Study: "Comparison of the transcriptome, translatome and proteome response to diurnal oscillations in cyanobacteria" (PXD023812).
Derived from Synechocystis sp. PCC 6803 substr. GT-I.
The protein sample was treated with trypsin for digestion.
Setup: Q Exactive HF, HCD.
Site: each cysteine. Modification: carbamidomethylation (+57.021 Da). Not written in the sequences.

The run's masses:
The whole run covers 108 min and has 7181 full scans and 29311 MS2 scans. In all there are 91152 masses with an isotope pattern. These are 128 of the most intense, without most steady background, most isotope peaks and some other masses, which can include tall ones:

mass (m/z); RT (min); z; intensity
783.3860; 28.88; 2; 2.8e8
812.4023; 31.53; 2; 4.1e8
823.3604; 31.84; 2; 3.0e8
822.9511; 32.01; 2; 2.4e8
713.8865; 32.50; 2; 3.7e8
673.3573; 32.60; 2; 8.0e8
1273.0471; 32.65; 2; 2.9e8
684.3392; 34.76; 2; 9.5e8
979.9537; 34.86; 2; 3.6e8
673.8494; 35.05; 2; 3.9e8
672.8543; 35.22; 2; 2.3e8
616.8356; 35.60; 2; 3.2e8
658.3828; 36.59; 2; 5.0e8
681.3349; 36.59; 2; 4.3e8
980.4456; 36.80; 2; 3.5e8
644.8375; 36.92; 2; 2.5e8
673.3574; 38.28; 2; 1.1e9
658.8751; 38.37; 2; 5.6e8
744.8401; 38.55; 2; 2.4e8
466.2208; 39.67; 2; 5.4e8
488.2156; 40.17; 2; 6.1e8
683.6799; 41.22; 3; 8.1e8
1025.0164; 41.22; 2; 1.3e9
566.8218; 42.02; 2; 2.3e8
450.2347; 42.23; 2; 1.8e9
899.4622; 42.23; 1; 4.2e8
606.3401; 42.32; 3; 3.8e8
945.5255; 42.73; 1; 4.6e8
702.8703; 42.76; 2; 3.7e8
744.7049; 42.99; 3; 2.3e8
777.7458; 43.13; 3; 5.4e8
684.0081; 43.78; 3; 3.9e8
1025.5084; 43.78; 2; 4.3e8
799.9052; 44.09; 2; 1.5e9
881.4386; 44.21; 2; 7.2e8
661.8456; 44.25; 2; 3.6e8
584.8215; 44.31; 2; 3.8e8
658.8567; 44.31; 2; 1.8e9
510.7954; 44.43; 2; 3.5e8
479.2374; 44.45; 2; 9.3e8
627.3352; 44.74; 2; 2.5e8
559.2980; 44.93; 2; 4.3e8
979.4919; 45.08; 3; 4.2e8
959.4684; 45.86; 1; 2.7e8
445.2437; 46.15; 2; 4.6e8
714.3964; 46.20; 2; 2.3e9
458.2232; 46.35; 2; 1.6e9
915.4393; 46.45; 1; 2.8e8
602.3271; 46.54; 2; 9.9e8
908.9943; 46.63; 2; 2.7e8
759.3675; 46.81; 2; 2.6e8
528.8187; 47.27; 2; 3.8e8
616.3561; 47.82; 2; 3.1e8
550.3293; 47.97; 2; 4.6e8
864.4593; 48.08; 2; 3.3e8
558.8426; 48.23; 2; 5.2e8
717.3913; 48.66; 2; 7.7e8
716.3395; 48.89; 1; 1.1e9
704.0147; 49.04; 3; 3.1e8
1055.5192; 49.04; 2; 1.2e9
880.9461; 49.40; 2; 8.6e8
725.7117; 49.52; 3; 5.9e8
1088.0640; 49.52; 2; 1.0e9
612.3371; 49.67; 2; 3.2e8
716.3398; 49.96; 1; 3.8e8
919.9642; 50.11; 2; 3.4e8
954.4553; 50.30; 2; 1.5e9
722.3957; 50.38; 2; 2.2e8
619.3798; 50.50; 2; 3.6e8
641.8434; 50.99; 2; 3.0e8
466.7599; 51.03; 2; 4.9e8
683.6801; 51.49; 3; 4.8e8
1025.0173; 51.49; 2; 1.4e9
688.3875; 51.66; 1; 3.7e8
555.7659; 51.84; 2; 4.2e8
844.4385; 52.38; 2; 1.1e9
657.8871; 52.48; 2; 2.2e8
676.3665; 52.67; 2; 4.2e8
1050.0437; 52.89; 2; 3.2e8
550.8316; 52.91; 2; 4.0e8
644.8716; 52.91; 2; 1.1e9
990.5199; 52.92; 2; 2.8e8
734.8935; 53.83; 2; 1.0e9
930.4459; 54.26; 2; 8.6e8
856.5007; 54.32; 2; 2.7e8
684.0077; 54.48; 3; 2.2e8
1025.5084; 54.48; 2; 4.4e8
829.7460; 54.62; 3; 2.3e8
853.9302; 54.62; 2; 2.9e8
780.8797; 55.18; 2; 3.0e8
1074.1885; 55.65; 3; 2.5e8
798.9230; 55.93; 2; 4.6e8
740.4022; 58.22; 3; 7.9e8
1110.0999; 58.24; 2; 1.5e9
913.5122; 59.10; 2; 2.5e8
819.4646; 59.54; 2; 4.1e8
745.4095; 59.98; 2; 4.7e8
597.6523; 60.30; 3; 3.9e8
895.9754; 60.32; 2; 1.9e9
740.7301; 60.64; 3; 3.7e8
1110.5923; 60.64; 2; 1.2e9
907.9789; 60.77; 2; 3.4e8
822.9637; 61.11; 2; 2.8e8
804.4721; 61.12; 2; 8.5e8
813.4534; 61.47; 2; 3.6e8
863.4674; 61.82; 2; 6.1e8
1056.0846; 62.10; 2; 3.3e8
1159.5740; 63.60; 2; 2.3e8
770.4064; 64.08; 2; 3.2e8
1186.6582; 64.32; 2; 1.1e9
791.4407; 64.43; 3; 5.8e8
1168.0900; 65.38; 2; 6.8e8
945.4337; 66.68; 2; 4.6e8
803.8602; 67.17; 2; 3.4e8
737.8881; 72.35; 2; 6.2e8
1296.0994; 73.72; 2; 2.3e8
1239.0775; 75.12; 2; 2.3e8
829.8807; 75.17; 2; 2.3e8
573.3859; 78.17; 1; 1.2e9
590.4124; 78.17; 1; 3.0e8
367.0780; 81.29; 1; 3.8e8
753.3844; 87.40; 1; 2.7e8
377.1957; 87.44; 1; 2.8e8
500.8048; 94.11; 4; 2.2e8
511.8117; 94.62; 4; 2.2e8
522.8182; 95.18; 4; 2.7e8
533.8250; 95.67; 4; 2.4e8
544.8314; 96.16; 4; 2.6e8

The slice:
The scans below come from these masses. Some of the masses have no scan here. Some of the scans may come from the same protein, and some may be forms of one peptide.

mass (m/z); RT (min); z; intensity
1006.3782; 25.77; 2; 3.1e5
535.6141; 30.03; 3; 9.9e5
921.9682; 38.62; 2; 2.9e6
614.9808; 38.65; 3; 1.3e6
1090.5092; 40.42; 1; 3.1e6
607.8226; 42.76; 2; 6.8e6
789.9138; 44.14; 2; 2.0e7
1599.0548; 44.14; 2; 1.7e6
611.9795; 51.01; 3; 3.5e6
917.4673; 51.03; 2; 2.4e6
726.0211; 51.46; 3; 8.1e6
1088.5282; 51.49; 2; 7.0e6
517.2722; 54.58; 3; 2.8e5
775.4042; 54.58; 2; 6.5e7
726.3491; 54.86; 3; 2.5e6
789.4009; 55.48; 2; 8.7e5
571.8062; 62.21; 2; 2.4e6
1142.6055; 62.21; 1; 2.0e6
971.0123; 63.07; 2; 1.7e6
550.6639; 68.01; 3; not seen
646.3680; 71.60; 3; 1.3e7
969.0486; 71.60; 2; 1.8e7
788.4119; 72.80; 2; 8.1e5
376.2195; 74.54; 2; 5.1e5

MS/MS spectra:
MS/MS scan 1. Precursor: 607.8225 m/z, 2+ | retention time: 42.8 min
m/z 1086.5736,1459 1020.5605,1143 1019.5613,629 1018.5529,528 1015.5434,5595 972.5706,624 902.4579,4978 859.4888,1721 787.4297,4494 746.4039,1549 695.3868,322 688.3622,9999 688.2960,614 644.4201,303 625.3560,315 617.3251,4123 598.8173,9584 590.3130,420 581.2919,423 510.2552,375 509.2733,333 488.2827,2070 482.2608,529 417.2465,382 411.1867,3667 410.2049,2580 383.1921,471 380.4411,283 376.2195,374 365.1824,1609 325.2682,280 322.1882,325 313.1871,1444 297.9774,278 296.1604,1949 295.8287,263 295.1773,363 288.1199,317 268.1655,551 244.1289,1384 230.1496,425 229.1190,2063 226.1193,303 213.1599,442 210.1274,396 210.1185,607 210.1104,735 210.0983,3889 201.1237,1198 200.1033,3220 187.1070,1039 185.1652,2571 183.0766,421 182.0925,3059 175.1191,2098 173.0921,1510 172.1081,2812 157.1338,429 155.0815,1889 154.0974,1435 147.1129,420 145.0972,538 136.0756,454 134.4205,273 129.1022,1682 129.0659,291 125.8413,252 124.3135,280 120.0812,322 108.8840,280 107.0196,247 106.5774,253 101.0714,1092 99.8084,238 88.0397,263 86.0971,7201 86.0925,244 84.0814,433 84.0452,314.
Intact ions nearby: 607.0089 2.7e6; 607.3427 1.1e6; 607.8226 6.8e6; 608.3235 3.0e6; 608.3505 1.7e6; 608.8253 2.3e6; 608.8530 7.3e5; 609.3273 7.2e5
Sequence: QALDVAEALER
Estimated probability: 0.99
Matched peaks: 84.0452 is immonium E-H2O, 86.0971 is immonium L/I, 88.0397 is immonium D, 101.0714 is a1, 172.1081 is a2, 175.1191 is y1, 182.0925 is b2-H2O, 183.0766 is b2-NH3, 200.1033 is b2, 201.1237 is internal-LD-CO, 229.1190 is internal-LD, 295.1773 is b3-H2O, 296.1604 is b3-NH3, 313.1871 is b3, 410.2049 is b4-H2O, 411.1867 is b4-NH3, 417.2465 is y3, 488.2827 is y4, 509.2733 is b5-H2O, 510.2552 is b5-NH3, 581.2919 is b6-NH3, 598.8173 is precursor-H2O++, 617.3251 is y5, 688.3622 is y6, 787.4297 is y7, 902.4579 is y8, 1015.5434 is y9, 1086.5736 is y10

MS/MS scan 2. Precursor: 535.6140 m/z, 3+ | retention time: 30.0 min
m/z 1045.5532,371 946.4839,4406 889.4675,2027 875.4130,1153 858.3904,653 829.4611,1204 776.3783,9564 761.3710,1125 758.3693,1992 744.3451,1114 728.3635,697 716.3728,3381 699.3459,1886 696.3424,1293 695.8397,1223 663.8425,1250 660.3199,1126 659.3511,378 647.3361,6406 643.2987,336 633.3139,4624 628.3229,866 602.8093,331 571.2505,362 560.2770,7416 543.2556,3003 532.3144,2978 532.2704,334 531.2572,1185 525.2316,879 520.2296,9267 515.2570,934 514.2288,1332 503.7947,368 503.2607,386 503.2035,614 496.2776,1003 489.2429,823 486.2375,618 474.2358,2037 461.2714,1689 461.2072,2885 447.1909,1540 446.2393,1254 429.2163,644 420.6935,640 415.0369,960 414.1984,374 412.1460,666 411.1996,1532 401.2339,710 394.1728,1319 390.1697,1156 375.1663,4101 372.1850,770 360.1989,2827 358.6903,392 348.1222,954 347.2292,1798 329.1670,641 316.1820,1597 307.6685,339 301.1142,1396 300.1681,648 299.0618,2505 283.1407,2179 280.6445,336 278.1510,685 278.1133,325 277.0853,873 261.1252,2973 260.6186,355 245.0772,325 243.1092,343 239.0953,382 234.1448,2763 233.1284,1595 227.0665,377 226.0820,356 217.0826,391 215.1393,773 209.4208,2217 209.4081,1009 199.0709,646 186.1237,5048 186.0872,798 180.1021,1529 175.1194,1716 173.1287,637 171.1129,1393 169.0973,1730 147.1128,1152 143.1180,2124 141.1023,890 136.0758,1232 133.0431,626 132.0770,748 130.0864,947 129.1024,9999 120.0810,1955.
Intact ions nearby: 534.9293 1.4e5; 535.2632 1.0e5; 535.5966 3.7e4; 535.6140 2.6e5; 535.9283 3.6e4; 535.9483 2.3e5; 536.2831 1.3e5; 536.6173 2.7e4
Sequence: GKPYNVGLEDANLSK
Estimated probability: 0.99
Matched peaks: 129.1024 is y1-H2O, 130.0864 is y1-NH3, 136.0758 is immonium Y, 147.1128 is y1, 169.0973 is b2-NH3, 186.1237 is b2, 234.1448 is y2, 280.6445 is b5++, 301.1142 is internal-DAN, 347.2292 is y3, 358.6903 is b7++, 375.1663 is internal-PYN, 414.1984 is internal-DANL, 429.2163 is b4-NH3, 446.2393 is b4, 461.2714 is y4, 474.2358 is internal-PYNV, 503.2607 is internal-KPYN, 531.2572 is internal-PYNVG, 532.3144 is y5, 543.2556 is b5-NH3, 560.2770 is b5, 647.3361 is y6, 659.3511 is b6, 699.3459 is b7-NH3, 716.3728 is b7, 758.3693 is y7-H2O, 776.3783 is y7, 829.4611 is b8, 889.4675 is y8, 946.4839 is y9, 1045.5532 is y10

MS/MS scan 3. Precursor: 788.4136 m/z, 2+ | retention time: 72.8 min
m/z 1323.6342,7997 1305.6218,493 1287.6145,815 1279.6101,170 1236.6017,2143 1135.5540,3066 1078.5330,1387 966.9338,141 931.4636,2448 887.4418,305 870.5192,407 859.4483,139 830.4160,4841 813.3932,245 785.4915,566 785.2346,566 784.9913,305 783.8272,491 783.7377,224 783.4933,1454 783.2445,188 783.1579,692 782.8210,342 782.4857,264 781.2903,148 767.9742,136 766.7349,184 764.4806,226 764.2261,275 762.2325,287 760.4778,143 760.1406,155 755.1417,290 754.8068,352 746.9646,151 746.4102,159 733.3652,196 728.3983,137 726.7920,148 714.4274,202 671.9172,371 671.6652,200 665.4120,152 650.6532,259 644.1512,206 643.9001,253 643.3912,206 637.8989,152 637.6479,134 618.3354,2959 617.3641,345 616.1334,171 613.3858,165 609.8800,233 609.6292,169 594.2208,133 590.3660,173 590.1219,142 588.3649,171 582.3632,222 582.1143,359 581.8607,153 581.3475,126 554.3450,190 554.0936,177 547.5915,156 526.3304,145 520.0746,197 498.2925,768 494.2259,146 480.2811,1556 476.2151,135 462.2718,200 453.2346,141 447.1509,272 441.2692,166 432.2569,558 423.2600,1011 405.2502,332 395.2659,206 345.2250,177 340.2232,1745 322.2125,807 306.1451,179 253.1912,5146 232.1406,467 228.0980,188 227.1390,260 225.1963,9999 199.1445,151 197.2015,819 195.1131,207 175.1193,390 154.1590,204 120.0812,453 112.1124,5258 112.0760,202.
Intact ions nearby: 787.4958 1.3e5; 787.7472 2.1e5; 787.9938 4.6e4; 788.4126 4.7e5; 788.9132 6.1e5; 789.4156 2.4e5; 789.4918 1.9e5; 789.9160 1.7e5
Sequence: [+26.0157]-ILSTGFTPDWSLGR
Estimated probability: 0.80
Matched peaks: 112.1124 is a1, 120.0812 is immonium F, 175.1193 is y1, 225.1963 is a2, 232.1406 is y2, 253.1912 is b2, 306.1451 is internal-TGF, 322.2125 is b3-H2O, 340.2232 is b3, 345.2250 is y3, 423.2600 is b4-H2O, 432.2569 is y4, 441.2692 is b4, 480.2811 is b5-H2O, 498.2925 is b5, 618.3354 is y5, 728.3983 is b7-H2O, 733.3652 is y6, 746.4102 is b7, 813.3932 is y7-NH3, 830.4160 is y7, 931.4636 is y8, 1078.5330 is y9, 1135.5540 is y10, 1236.6017 is y11, 1305.6218 is y12-H2O, 1323.6342 is y12

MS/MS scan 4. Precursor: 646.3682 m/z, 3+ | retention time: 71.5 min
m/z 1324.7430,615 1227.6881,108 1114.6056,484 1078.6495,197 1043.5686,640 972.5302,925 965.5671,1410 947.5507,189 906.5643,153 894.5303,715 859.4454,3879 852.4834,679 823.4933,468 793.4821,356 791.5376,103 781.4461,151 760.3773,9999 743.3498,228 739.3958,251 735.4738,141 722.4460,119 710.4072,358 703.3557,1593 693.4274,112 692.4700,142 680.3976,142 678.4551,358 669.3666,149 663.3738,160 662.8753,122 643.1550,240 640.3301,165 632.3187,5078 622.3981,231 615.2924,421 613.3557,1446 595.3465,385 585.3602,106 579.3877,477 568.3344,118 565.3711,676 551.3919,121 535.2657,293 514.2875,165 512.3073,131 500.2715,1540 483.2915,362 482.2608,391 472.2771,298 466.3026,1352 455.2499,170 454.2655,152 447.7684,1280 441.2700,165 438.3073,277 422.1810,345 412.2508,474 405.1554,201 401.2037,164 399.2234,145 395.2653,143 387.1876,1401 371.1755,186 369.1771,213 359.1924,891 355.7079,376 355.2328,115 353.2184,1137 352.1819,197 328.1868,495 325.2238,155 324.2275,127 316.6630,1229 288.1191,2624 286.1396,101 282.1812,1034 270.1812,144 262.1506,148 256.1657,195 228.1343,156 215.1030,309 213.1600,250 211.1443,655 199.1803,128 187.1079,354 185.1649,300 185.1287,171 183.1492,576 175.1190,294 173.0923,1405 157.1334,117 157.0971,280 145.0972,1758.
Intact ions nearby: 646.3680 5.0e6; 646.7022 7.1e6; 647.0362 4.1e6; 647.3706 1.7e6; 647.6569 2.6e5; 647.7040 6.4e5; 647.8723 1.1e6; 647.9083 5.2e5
Sequence: TADVIIPLAALVGAPLCSR
Estimated probability: 0.99
Matched peaks: 145.0972 is a2, 157.0971 is internal-VG, 157.1334 is internal-LA-CO, 173.0923 is b2, 175.1190 is y1, 183.1492 is internal-IP-CO, 185.1287 is internal-LA, 185.1649 is internal-VI-CO, 187.1079 is internal-DV-CO, 211.1443 is internal-IP, 213.1600 is internal-VI, 215.1030 is internal-DV, 228.1343 is internal-VGA, 256.1657 is internal-LAA, 262.1506 is y2, 270.1812 is internal-LVG, 282.1812 is internal-PLA, 286.1396 is internal-ADV, 288.1191 is b3, 316.6630 is y5++, 324.2275 is internal-IIP, 328.1868 is internal-DVI, 352.1819 is y6++, 353.2184 is internal-PLAA, 355.2328 is internal-AALV, 359.1924 is a4, 369.1771 is b4-H2O, 371.1755 is internal-PLC, 387.1876 is b4, 395.2653 is internal-IPLA, 399.2234 is internal-ADVI, 405.1554 is y3-NH3, 422.1810 is y3, 441.2700 is internal-DVII, 466.3026 is internal-PLAAL, 472.2771 is a5, 482.2608 is b5-H2O, 500.2715 is b5, 535.2657 is y4, 565.3711 is internal-PLAALV, 585.3602 is a6, 595.3465 is b6-H2O, 613.3557 is b6, 615.2924 is y5-NH3, 632.3187 is y5, 662.8753 is y13++, 663.3738 is y13++ iso1, 703.3557 is y6, 710.4072 is b7, 743.3498 is y7-NH3, 760.3773 is y7, 823.4933 is b8, 859.4454 is y8, 894.5303 is b9, 947.5507 is b10-H2O, 965.5671 is b10, 972.5302 is y9, 1043.5686 is y10, 1078.6495 is b11, 1114.6056 is y11, 1227.6881 is y12, 1324.7430 is y13

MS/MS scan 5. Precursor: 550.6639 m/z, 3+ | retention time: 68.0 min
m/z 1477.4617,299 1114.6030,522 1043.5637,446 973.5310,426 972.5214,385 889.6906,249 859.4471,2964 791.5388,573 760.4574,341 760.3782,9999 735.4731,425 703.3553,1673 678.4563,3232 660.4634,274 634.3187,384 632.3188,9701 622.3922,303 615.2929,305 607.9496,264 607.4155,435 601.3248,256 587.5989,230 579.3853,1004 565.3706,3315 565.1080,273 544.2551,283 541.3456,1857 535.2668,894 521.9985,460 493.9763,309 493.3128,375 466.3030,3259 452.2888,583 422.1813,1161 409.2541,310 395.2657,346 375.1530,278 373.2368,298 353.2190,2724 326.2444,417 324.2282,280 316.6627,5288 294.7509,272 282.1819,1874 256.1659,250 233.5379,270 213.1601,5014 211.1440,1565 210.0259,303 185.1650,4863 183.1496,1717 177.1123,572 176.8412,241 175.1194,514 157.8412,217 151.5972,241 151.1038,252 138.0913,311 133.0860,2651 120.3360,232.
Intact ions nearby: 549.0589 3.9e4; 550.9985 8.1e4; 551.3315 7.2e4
Compared with scan 4, this peptide measures about 287.11 Da lighter. Recurring here: scan 4's y5, y5++, y6, y7, y8, y9, y10 and y11. Shifted by that mass: scan 4's b5 to 213.1601 (b2 here), b6 to 326.2444 (b3 here), b9 to 607.4155 (b6 here), b10 to 678.4563 (b7 here), b11 to 791.5388 (b8 here).
Sequence: VIIPLAALVGAPLCSR
Estimated probability: 0.99
Matched peaks: 175.1194 is y1, 183.1496 is internal-IP-CO, 185.1650 is a2, 211.1440 is internal-IP, 213.1601 is b2, 256.1659 is internal-LAA, 282.1819 is internal-PLA, 316.6627 is y5++, 324.2282 is internal-IIP, 326.2444 is b3, 353.2190 is internal-PLAA, 395.2657 is internal-IPLA, 422.1813 is y3, 466.3030 is internal-PLAAL, 535.2668 is y4, 565.3706 is internal-PLAALV, 607.4155 is b6, 615.2929 is y5-NH3, 632.3188 is y5, 678.4563 is b7, 703.3553 is y6, 760.3782 is y7, 791.5388 is b8, 859.4471 is y8, 972.5214 is y9, 973.5310 is y9 iso1, 1043.5637 is y10, 1114.6030 is y11

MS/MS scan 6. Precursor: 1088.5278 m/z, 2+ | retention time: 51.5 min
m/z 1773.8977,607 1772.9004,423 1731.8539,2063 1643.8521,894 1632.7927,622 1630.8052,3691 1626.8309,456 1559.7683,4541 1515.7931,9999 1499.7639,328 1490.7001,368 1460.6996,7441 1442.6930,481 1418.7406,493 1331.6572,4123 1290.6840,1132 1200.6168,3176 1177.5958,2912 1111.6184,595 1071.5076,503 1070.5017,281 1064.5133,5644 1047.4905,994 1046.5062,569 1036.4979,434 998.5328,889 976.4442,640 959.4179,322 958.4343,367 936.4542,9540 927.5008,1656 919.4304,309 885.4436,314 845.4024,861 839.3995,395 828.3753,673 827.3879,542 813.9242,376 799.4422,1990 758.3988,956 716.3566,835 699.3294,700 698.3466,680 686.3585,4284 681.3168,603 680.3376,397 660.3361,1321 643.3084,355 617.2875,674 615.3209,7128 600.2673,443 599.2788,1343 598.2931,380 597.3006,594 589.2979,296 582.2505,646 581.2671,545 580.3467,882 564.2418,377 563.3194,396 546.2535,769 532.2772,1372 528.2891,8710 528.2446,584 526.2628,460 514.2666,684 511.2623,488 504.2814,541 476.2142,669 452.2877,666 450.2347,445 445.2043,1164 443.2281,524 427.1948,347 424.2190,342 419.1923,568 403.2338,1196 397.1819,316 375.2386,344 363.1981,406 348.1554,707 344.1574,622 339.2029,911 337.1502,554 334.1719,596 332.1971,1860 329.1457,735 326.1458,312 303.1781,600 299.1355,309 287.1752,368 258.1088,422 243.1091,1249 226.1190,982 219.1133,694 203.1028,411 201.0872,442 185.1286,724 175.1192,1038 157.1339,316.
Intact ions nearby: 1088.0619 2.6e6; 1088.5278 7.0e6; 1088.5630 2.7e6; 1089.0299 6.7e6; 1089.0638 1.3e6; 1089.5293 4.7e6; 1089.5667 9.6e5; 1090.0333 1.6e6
Sequence: TTNQTAVEMICQLASPQQR
Estimated probability: 0.99
Matched peaks: 157.1339 is internal-LA-CO, 175.1192 is y1, 185.1286 is internal-LA, 203.1028 is b2, 226.1190 is internal-PQ, 243.1091 is internal-NQ, 299.1355 is b3-H2O, 303.1781 is y2, 326.1458 is internal-TNQ-H2O, 344.1574 is internal-TNQ, 427.1948 is b4-H2O, 445.2043 is b4, 511.2623 is y4-NH3, 528.2446 is b5-H2O, 528.2891 is y4, 546.2535 is b5, 589.2979 is a6, 598.2931 is y5-NH3, 599.2788 is b6-H2O, 600.2673 is b6-NH3, 615.3209 is y5, 617.2875 is b6, 686.3585 is y6, 698.3466 is b7-H2O, 699.3294 is b7-NH3, 716.3566 is b7, 799.4422 is y7, 827.3879 is b8-H2O, 828.3753 is b8-NH3, 845.4024 is b8, 927.5008 is y8, 958.4343 is b9-H2O, 959.4179 is b9-NH3, 976.4442 is b9, 1070.5017 is y9-NH3, 1071.5076 is b10-H2O, 1200.6168 is y10, 1331.6572 is y11, 1442.6930 is y12-H2O, 1460.6996 is y12, 1490.7001 is b13, 1559.7683 is y13, 1630.8052 is y14, 1731.8539 is y15

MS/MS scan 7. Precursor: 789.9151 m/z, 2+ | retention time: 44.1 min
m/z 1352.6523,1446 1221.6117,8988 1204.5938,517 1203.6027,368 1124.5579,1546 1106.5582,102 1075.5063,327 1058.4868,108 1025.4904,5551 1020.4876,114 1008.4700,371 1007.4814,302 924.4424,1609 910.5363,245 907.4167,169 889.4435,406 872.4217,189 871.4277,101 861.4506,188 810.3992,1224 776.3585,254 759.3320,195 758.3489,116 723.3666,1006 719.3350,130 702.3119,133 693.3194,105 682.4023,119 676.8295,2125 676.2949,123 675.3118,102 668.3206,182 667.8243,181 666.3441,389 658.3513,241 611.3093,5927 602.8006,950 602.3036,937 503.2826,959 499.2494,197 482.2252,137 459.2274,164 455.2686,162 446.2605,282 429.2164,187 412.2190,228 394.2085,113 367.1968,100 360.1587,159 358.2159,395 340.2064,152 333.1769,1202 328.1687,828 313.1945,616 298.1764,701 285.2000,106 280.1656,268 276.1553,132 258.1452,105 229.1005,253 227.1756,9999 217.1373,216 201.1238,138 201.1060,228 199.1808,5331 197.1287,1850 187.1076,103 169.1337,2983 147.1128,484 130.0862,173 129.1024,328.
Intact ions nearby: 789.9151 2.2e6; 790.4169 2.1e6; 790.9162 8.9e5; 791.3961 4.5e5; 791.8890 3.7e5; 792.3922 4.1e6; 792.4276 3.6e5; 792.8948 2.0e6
Sequence: ILMPVTNSGYGIGEK
Estimated probability: 0.99
Matched peaks: 129.1024 is y1-H2O, 130.0862 is y1-NH3, 147.1128 is y1, 169.1337 is internal-PV-CO, 197.1287 is internal-PV, 199.1808 is a2, 201.1060 is internal-MP-CO, 201.1238 is internal-VT, 227.1756 is b2, 229.1005 is internal-MP, 258.1452 is y2-H2O, 276.1553 is y2, 280.1656 is internal-PVT-H2O, 298.1764 is internal-PVT, 328.1687 is internal-MPV, 333.1769 is y3, 340.2064 is b3-H2O, 358.2159 is b3, 412.2190 is internal-PVTN, 429.2164 is internal-MPVT, 446.2605 is y4, 455.2686 is b4, 499.2494 is internal-PVTNS, 503.2826 is y5, 602.3036 is y12-H2O++, 602.8006 is y12-NH3++, 611.3093 is y12++, 666.3441 is y6, 667.8243 is y13-H2O++, 668.3206 is y13-NH3++, 676.8295 is y13++, 723.3666 is y7, 810.3992 is y8, 907.4167 is y9-NH3, 924.4424 is y9, 1007.4814 is y10-H2O, 1008.4700 is y10-NH3, 1025.4904 is y10, 1124.5579 is y11, 1203.6027 is y12-H2O, 1204.5938 is y12-NH3, 1221.6117 is y12, 1352.6523 is y13

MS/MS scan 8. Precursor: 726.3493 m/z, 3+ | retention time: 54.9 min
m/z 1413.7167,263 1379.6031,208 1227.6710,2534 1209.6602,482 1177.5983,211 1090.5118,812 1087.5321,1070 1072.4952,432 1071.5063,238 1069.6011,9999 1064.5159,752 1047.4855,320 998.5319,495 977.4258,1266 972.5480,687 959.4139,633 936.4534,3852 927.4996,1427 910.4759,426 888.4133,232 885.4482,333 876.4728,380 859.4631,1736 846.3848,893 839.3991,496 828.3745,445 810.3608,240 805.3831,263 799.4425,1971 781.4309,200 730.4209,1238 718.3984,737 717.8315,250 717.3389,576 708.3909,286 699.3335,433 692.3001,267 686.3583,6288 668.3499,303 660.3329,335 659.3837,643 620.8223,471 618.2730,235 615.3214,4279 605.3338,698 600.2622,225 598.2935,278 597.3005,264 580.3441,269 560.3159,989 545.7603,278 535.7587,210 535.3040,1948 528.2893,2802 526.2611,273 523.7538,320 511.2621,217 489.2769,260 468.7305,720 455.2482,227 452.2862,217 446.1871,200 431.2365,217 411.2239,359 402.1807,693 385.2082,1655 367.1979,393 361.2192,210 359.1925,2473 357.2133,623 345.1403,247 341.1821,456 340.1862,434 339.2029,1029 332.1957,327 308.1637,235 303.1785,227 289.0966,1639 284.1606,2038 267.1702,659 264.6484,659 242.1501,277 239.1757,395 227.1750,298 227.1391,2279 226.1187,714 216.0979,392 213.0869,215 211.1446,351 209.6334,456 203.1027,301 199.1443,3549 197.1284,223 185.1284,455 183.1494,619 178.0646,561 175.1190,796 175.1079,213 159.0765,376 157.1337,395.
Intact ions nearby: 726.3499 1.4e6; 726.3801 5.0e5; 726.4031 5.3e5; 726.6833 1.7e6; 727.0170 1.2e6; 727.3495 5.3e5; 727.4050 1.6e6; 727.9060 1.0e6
Against scan 6, this peptide measures about 0.99 Da heavier. Recurring here: that scan's b2, y1, y2, y4, y5, y6, y7 and y8. Moved by the same mass: that scan's b4 to 446.1871, b6 to 618.2730, b7 to 717.3389, b8 to 846.3848, b9 to 977.4258.
Sequence: TTN[+0.9840]QTAVEMICQLASPQQR
Estimated probability: 0.80
Close rivals: TTNQ[+0.9840]TAVEMICQLASPQQR (0.20)
Too few site-determining ions to place the modification firmly.
Matched peaks (top candidate): 175.1079 is a2, 175.1190 is y1, 203.1027 is b2, 264.6484 is y4++, 303.1785 is y2, 308.1637 is y5++, 345.1403 is internal-TN[+0.9840]Q, 402.1807 is internal-ICQ, 431.2365 is y3, 446.1871 is b4, 455.2482 is y8-H2O++, 511.2621 is y4-NH3, 528.2893 is y4, 535.7587 is y9-NH3++, 598.2935 is y5-NH3, 600.2622 is b6-H2O, 615.3214 is y5, 618.2730 is b6, 668.3499 is y6-H2O, 686.3583 is y6, 699.3335 is b7-H2O, 717.3389 is b7, 781.4309 is y7-H2O, 799.4425 is y7, 828.3745 is b8-H2O, 846.3848 is b8, 910.4759 is y8-NH3, 927.4996 is y8, 959.4139 is b9-H2O, 977.4258 is b9, 1072.4952 is b10-H2O, 1087.5321 is y9, 1090.5118 is b10

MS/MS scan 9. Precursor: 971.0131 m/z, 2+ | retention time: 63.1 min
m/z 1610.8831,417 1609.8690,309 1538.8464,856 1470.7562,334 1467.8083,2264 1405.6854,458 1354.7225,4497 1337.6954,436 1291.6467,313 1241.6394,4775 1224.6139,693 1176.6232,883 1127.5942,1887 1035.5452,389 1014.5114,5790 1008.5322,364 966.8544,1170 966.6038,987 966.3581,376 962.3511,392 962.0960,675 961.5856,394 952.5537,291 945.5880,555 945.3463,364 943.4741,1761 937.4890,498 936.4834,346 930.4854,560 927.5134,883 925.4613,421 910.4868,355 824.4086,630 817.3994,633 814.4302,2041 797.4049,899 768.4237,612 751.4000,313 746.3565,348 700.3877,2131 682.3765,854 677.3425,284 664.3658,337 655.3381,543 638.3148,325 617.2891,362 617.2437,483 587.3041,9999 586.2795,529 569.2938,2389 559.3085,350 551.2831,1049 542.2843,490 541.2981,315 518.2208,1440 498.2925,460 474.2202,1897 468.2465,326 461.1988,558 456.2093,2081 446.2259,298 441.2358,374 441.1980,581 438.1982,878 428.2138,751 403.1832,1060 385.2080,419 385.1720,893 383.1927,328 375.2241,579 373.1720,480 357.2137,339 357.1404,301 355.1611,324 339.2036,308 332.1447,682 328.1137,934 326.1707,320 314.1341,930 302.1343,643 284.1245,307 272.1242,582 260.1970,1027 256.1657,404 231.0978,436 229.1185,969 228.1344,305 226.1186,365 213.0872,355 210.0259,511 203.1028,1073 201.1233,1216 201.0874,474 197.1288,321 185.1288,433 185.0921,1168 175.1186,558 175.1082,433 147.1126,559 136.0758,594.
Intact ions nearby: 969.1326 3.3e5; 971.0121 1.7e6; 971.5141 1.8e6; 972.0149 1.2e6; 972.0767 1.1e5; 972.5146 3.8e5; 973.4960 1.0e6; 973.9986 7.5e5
Sequence: TTEAALLNIAENLPDDLK
Estimated probability: 0.99
Matched peaks: 147.1126 is y1, 175.1082 is a2, 185.0921 is b2-H2O, 185.1288 is internal-AL, 201.0874 is internal-EA, 201.1233 is internal-DL-CO, 203.1028 is b2, 213.0872 is internal-PD, 228.1344 is internal-LN, 229.1185 is internal-DL, 231.0978 is internal-TE, 256.1657 is internal-AAL, 260.1970 is y2, 272.1242 is internal-EAA, 284.1245 is internal-TEA-H2O, 302.1343 is internal-TEA, 314.1341 is b3-H2O, 326.1707 is internal-LPD, 328.1137 is internal-PDD, 332.1447 is b3, 357.2137 is y3-H2O, 373.1720 is internal-TEAA, 375.2241 is y3, 385.1720 is b4-H2O, 385.2080 is internal-EAAL, 403.1832 is b4, 428.2138 is internal-NIAE, 441.1980 is internal-LPDD, 446.2259 is a5, 456.2093 is b5-H2O, 474.2202 is b5, 559.3085 is a6, 569.2938 is b6-H2O, 587.3041 is b6, 682.3765 is b7-H2O, 700.3877 is b7, 797.4049 is b8-NH3, 814.4302 is b8, 910.4868 is b9-NH3, 925.4613 is y8-H2O, 927.5134 is b9, 943.4741 is y8, 1014.5114 is y9, 1127.5942 is b11, 1224.6139 is b12-NH3, 1241.6394 is b12, 1337.6954 is b13-NH3, 1354.7225 is b13, 1467.8083 is y13, 1538.8464 is y14, 1609.8690 is y15, 1610.8831 is y15 iso1

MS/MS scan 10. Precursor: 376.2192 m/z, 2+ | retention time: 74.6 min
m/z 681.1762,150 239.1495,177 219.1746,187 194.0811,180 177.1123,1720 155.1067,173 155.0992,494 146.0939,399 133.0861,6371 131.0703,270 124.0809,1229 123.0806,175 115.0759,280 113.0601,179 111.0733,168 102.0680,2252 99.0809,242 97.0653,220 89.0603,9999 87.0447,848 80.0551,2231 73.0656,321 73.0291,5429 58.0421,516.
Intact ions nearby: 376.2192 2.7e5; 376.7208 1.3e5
Sequence: unknown

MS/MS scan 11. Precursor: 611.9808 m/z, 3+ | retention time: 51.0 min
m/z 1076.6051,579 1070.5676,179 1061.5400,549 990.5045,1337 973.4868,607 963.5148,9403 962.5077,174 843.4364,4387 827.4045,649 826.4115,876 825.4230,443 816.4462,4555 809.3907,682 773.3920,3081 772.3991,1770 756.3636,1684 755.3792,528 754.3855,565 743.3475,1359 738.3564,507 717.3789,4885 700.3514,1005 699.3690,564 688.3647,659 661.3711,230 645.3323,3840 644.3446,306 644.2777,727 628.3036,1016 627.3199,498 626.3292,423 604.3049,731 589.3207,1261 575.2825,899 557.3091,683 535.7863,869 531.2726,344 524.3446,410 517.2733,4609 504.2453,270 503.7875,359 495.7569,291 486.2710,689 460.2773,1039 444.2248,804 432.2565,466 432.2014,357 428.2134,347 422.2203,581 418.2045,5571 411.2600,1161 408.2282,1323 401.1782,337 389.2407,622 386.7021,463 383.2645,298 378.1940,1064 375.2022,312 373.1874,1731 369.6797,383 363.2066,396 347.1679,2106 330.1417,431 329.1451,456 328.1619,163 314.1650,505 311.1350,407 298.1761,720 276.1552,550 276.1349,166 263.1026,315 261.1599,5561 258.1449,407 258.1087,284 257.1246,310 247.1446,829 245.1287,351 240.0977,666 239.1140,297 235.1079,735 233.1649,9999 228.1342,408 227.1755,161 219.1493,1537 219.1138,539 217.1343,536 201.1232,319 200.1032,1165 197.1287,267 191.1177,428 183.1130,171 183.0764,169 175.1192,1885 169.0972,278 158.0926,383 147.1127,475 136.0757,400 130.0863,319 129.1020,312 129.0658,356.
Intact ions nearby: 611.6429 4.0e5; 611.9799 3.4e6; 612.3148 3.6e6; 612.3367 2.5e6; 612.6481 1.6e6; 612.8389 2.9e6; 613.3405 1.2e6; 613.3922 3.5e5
Sequence: APFQLSQAFAQQVAGDR
Estimated probability: 0.99
Matched peaks: 158.0926 is y1-NH3, 169.0972 is b2, 175.1192 is y1, 228.1342 is internal-VAG, 314.1650 is y6-H2O++, 328.1619 is internal-AQQ, 330.1417 is y3-NH3, 347.1679 is y3, 373.1874 is internal-PFQ, 378.1940 is y7-H2O++, 401.1782 is y4-NH3, 418.2045 is y4, 444.2248 is b4, 486.2710 is internal-PFQL, 517.2733 is y5, 557.3091 is b5, 626.3292 is b6-H2O, 627.3199 is b6-NH3, 628.3036 is y6-NH3, 644.3446 is b6, 645.3323 is y6, 754.3855 is b7-H2O, 755.3792 is b7-NH3, 756.3636 is y7-NH3, 772.3991 is b7, 773.3920 is y7, 825.4230 is b8-H2O, 826.4115 is b8-NH3, 827.4045 is y8-NH3, 843.4364 is b8, 962.5077 is a9, 973.4868 is b9-NH3, 990.5045 is b9, 1061.5400 is b10
Probably co-isolated: FLFVQEAIEK (2+, m/z 612.34): 147.1127 is y1, 261.1599 is b2, 276.1552 is y2, 389.2407 is y3, 408.2282 is b3, 460.2773 is y4, 589.3207 is y5, 717.3789 is y6, 816.4462 is y7, 963.5148 is y8, 1076.6051 is y9

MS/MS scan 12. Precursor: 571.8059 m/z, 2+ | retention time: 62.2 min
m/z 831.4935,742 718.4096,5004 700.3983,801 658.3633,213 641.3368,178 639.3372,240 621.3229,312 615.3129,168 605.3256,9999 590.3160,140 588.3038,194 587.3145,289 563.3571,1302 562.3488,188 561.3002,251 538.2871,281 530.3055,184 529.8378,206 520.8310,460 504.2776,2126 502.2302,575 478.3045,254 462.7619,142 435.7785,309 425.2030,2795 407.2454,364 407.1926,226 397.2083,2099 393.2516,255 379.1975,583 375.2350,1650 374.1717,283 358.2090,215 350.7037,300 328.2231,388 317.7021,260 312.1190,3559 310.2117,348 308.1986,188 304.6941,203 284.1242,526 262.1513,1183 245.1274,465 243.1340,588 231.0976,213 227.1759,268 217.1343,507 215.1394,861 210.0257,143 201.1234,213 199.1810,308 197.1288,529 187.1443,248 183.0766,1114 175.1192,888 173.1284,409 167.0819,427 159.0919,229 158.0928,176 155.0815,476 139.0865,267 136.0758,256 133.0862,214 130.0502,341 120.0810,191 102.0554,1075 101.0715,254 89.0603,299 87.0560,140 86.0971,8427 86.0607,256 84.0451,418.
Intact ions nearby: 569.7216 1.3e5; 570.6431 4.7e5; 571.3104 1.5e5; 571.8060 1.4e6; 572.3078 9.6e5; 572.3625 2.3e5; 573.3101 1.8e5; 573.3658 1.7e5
Sequence: [-17.0265]-QAELLTELSR
Estimated probability: 0.99
Matched peaks: 84.0451 is a1, 86.0971 is immonium L/I, 101.0715 is immonium Q, 102.0554 is immonium E, 155.0815 is a2, 158.0928 is y1-NH3, 173.1284 is internal-LS-CO, 175.1192 is y1, 183.0766 is b2, 187.1443 is internal-LT-CO, 197.1288 is internal-LT-H2O, 199.1810 is internal-LL-CO, 201.1234 is internal-LS, 215.1394 is internal-LT, 227.1759 is internal-LL, 231.0976 is internal-TE, 243.1340 is internal-EL, 245.1274 is y2-NH3, 262.1513 is y2, 284.1242 is a3, 310.2117 is internal-LLT-H2O, 312.1190 is b3, 328.2231 is internal-LLT, 350.7037 is y6-H2O++, 358.2090 is y3-NH3, 375.2350 is y3, 397.2083 is a4, 407.1926 is b4-H2O, 407.2454 is y7-H2O++, 425.2030 is b4, 504.2776 is y4, 538.2871 is b5, 587.3145 is y5-H2O, 588.3038 is y5-NH3, 605.3256 is y5, 621.3229 is b6-H2O, 639.3372 is b6, 700.3983 is y6-H2O, 718.4096 is y6, 831.4935 is y7

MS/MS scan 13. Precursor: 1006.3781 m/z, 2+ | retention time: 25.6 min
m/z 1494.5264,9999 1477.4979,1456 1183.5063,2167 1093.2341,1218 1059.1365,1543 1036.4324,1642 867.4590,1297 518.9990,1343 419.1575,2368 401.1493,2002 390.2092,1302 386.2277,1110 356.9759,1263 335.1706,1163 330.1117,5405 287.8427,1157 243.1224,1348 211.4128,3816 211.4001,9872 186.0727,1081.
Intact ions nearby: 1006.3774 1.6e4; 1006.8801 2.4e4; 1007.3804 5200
Sequence: unassigned

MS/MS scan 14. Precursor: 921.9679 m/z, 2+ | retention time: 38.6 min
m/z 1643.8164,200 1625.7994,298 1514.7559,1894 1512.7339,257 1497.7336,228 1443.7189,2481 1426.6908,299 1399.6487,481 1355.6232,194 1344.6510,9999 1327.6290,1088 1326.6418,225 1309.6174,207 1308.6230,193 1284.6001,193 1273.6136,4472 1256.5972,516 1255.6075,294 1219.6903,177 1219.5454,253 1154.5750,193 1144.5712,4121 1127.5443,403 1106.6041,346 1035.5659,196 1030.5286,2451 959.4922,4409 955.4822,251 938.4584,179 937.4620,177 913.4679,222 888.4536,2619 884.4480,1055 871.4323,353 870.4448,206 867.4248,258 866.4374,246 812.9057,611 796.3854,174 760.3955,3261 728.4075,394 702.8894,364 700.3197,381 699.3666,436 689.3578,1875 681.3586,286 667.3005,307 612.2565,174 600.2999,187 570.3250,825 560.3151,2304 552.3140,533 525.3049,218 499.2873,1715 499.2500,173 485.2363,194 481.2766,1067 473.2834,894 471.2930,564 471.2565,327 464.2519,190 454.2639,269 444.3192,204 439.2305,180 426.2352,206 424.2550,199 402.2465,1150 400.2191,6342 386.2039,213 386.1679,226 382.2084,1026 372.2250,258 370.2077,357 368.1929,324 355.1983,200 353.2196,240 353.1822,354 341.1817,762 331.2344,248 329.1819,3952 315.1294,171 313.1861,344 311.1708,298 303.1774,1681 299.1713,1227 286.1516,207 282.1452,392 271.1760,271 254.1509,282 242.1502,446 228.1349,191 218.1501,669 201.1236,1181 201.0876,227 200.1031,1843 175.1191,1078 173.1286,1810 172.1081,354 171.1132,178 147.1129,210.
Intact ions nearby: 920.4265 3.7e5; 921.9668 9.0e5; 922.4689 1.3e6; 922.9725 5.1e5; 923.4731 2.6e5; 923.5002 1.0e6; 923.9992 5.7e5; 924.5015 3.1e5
Sequence: SIQAVAENAAQAESAVQR
Estimated probability: 0.99
Matched peaks: 171.1132 is internal-AV, 172.1081 is internal-QA-CO, 173.1286 is a2, 175.1191 is y1, 200.1031 is internal-QA, 201.0876 is internal-AE, 201.1236 is b2, 228.1349 is internal-VQ, 242.1502 is internal-IQ, 286.1516 is y2-NH3, 299.1713 is internal-QAV, 303.1774 is y2, 311.1708 is b3-H2O, 313.1861 is internal-IQA, 315.1294 is internal-AEN, 329.1819 is b3, 370.2077 is internal-QAVA, 372.2250 is a4, 382.2084 is b4-H2O, 386.1679 is internal-AENA, 386.2039 is internal-SAVQ, 400.2191 is b4, 402.2465 is y3, 471.2930 is a5, 473.2834 is y4, 481.2766 is b5-H2O, 499.2873 is b5, 552.3140 is b6-H2O, 560.3151 is y5, 570.3250 is b6, 681.3586 is b7-H2O, 689.3578 is y6, 699.3666 is b7, 760.3955 is y7, 796.3854 is b8-NH3, 812.9057 is y16-H2O++, 866.4374 is b9-H2O, 867.4248 is b9-NH3, 870.4448 is y8-H2O, 871.4323 is y8-NH3, 884.4480 is b9, 888.4536 is y8, 938.4584 is b10-NH3, 955.4822 is b10, 959.4922 is y9, 1030.5286 is y10, 1127.5443 is y11-NH3, 1144.5712 is y11, 1154.5750 is b12, 1255.6075 is y12-H2O, 1256.5972 is y12-NH3, 1273.6136 is y12, 1326.6418 is y13-H2O, 1327.6290 is y13-NH3, 1344.6510 is y13, 1426.6908 is y14-NH3, 1443.7189 is y14, 1497.7336 is y15-NH3, 1514.7559 is y15, 1625.7994 is y16-NH3

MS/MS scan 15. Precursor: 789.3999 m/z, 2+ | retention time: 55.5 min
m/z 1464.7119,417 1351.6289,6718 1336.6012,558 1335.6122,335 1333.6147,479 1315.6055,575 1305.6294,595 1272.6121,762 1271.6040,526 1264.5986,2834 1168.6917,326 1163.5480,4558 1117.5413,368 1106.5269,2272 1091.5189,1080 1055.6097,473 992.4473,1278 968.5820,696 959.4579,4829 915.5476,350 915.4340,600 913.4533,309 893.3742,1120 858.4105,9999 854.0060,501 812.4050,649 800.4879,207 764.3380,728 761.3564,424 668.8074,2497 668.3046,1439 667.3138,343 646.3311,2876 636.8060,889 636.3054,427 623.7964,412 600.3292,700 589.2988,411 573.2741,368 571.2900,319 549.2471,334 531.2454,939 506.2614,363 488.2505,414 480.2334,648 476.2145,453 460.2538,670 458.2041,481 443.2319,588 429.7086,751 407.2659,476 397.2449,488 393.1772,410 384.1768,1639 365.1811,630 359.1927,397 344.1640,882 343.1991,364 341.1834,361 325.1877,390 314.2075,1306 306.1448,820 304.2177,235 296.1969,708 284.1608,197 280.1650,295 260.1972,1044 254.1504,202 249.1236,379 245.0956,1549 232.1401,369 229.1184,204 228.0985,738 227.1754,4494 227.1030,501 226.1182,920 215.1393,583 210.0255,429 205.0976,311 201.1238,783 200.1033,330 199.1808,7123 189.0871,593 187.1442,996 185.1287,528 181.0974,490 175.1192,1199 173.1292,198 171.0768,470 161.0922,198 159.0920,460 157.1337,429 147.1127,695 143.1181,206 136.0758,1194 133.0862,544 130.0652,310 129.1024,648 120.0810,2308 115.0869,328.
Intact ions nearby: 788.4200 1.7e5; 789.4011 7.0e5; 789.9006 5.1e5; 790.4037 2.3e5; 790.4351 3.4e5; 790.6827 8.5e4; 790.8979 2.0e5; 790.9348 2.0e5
Sequence: ILSTGFTPDWS[+27.9949]LGR
Estimated probability: 0.85
Matched peaks: 120.0810 is immonium F, 159.0920 is immonium W, 161.0922 is internal-ST-CO, 171.0768 is internal-ST-H2O, 173.1292 is internal-LS-CO, 175.1192 is y1, 189.0871 is internal-ST, 199.1808 is a2, 201.1238 is internal-LS, 205.0976 is internal-GF, 227.1754 is b2, 229.1184 is internal-S[+27.9949]L, 232.1401 is y2, 249.1236 is internal-FT, 296.1969 is b3-H2O, 306.1448 is internal-TGF, 314.2075 is b3, 359.1927 is internal-LSTG, 393.1772 is internal-STGF, 397.2449 is b4-H2O, 429.7086 is y7++, 460.2538 is y4, 480.2334 is y8++, 573.2741 is y10-H2O++, 623.7964 is y11-H2O++, 646.3311 is y5, 667.3138 is y12-H2O++, 761.3564 is y6, 858.4105 is y7, 959.4579 is y8, 1106.5269 is y9, 1163.5480 is y10, 1264.5986 is y11, 1333.6147 is y12-H2O, 1351.6289 is y12, 1464.7119 is y13

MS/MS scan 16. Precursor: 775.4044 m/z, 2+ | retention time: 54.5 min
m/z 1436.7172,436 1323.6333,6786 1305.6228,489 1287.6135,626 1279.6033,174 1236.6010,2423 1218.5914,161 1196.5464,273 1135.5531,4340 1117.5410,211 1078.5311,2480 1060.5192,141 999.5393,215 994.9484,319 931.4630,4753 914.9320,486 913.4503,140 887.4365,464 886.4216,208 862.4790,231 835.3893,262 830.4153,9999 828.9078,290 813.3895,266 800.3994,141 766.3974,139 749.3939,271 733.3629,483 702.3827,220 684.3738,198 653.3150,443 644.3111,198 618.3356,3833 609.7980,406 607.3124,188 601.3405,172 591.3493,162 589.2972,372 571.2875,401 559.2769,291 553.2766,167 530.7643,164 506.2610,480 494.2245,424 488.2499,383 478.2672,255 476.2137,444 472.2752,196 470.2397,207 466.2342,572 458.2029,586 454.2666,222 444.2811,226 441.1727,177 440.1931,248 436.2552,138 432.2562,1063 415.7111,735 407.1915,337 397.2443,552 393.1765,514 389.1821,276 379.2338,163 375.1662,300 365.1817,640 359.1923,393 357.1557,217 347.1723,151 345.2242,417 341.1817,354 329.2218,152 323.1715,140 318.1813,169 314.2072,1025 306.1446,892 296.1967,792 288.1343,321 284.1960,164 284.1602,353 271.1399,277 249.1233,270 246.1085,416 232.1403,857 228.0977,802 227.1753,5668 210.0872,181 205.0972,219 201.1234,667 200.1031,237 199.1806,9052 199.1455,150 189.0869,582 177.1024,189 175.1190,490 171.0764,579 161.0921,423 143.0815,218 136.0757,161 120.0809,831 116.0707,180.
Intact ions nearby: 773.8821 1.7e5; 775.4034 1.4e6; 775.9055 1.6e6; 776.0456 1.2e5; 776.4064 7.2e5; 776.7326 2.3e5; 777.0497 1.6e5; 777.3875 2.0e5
Against scan 15, this peptide measures about 27.99 Da lighter. Shared peaks include scan 15's b2, b3, y1 and y2. Moved by the same mass, divided by the ion's charge: that scan's y4 to 432.2562, y5 to 618.3356, y6 to 733.3629, y7 to 830.4153, y7++ to 415.7111.
Sequence: ILSTGFTPDWSLGR
Estimated probability: 0.99
Matched peaks: 120.0809 is immonium F, 161.0921 is internal-ST-CO, 171.0764 is internal-ST-H2O, 175.1190 is y1, 177.1024 is internal-GF-CO, 189.0869 is internal-ST, 199.1806 is a2, 201.1234 is internal-LS, 205.0972 is internal-GF, 227.1753 is b2, 228.0977 is internal-STG-H2O, 232.1403 is y2, 246.1085 is internal-STG, 249.1233 is internal-FT, 288.1343 is internal-TGF-H2O, 296.1967 is b3-H2O, 306.1446 is internal-TGF, 314.2072 is b3, 345.2242 is y3, 359.1923 is internal-LSTG, 393.1765 is internal-STGF, 397.2443 is b4-H2O, 407.1915 is internal-TGFT, 415.7111 is y7++, 432.2562 is y4, 444.2811 is a5, 454.2666 is b5-H2O, 466.2342 is y8++, 472.2752 is b5, 530.7643 is y9-H2O++, 559.2769 is y10-H2O++, 601.3405 is b6-H2O, 609.7980 is y11-H2O++, 618.3356 is y5, 653.3150 is y12-H2O++, 702.3827 is b7-H2O, 733.3629 is y6, 766.3974 is precursor-H2O++, 813.3895 is y7-NH3, 830.4153 is y7, 913.4503 is y8-H2O, 931.4630 is y8, 1060.5192 is y9-H2O, 1078.5311 is y9, 1117.5410 is y10-H2O, 1135.5531 is y10, 1218.5914 is y11-H2O, 1236.6010 is y11, 1305.6228 is y12-H2O, 1323.6333 is y12, 1436.7172 is y13

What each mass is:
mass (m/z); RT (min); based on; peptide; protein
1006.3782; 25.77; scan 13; no label; -
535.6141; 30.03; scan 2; GKPYNVGLEDANLSK; HrEpiB (P74729)
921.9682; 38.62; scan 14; SIQAVAENAAQAESAVQR; sll0041
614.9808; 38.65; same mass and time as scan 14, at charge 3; SIQAVAENAAQAESAVQR; sll0041
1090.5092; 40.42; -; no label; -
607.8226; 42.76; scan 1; QALDVAEALER; sll0041
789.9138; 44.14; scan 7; ILMPVTNSGYGIGEK; HrEpiB (P74729)
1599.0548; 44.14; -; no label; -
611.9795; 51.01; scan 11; APFQLSQAFAQQVAGDR; gdh
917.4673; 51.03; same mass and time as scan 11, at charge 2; APFQLSQAFAQQVAGDR; gdh
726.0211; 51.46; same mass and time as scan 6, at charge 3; TTNQTAVEMICQLASPQQR; HrEpiB (P74729)
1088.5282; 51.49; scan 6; TTNQTAVEMICQLASPQQR; HrEpiB (P74729)
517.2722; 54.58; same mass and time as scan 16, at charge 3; ILSTGFTPDWSLGR; HrEpiB (P74729)
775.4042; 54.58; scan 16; ILSTGFTPDWSLGR; HrEpiB (P74729)
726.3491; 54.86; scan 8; TTN[+0.9840]QTAVEMICQLASPQQR (site uncertain); HrEpiB (P74729)
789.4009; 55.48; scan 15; ILSTGFTPDWS[+27.9949]LGR; HrEpiB (P74729)
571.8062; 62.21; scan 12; [-17.0265]-QAELLTELSR; sll0041
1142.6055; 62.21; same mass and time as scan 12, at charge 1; [-17.0265]-QAELLTELSR; sll0041
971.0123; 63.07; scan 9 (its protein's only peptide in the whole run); TTEAALLNIAENLPDDLK; Ssl2138 protein (P74244) (rests on one peptide)
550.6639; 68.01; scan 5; VIIPLAALVGAPLCSR; HrEpiB (P74729)
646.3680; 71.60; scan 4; TADVIIPLAALVGAPLCSR; HrEpiB (P74729)
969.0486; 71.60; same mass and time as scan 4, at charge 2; TADVIIPLAALVGAPLCSR; HrEpiB (P74729)
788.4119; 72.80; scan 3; [+26.0157]-ILSTGFTPDWSLGR (uncertain); HrEpiB (P74729), if the peptide is right
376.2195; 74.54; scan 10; no label; -

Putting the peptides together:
- Scans 1, 12 and 14: 3 peptides of Putative methyl-accepting chemotaxis protein sll0041 (sll0041, Q55445). These scans cover residues 325-334, 752-762 and 769-786 of its 1000 residues.
- Scans 2, 4, 5, 6, 7, 8, 15 and 16: 6 peptides of HrEpiB (sll0576, P74729). These scans cover residues 70-88, 95-128, 228-242 and 279-292 of its 312 residues. Scan 3 may belong here too.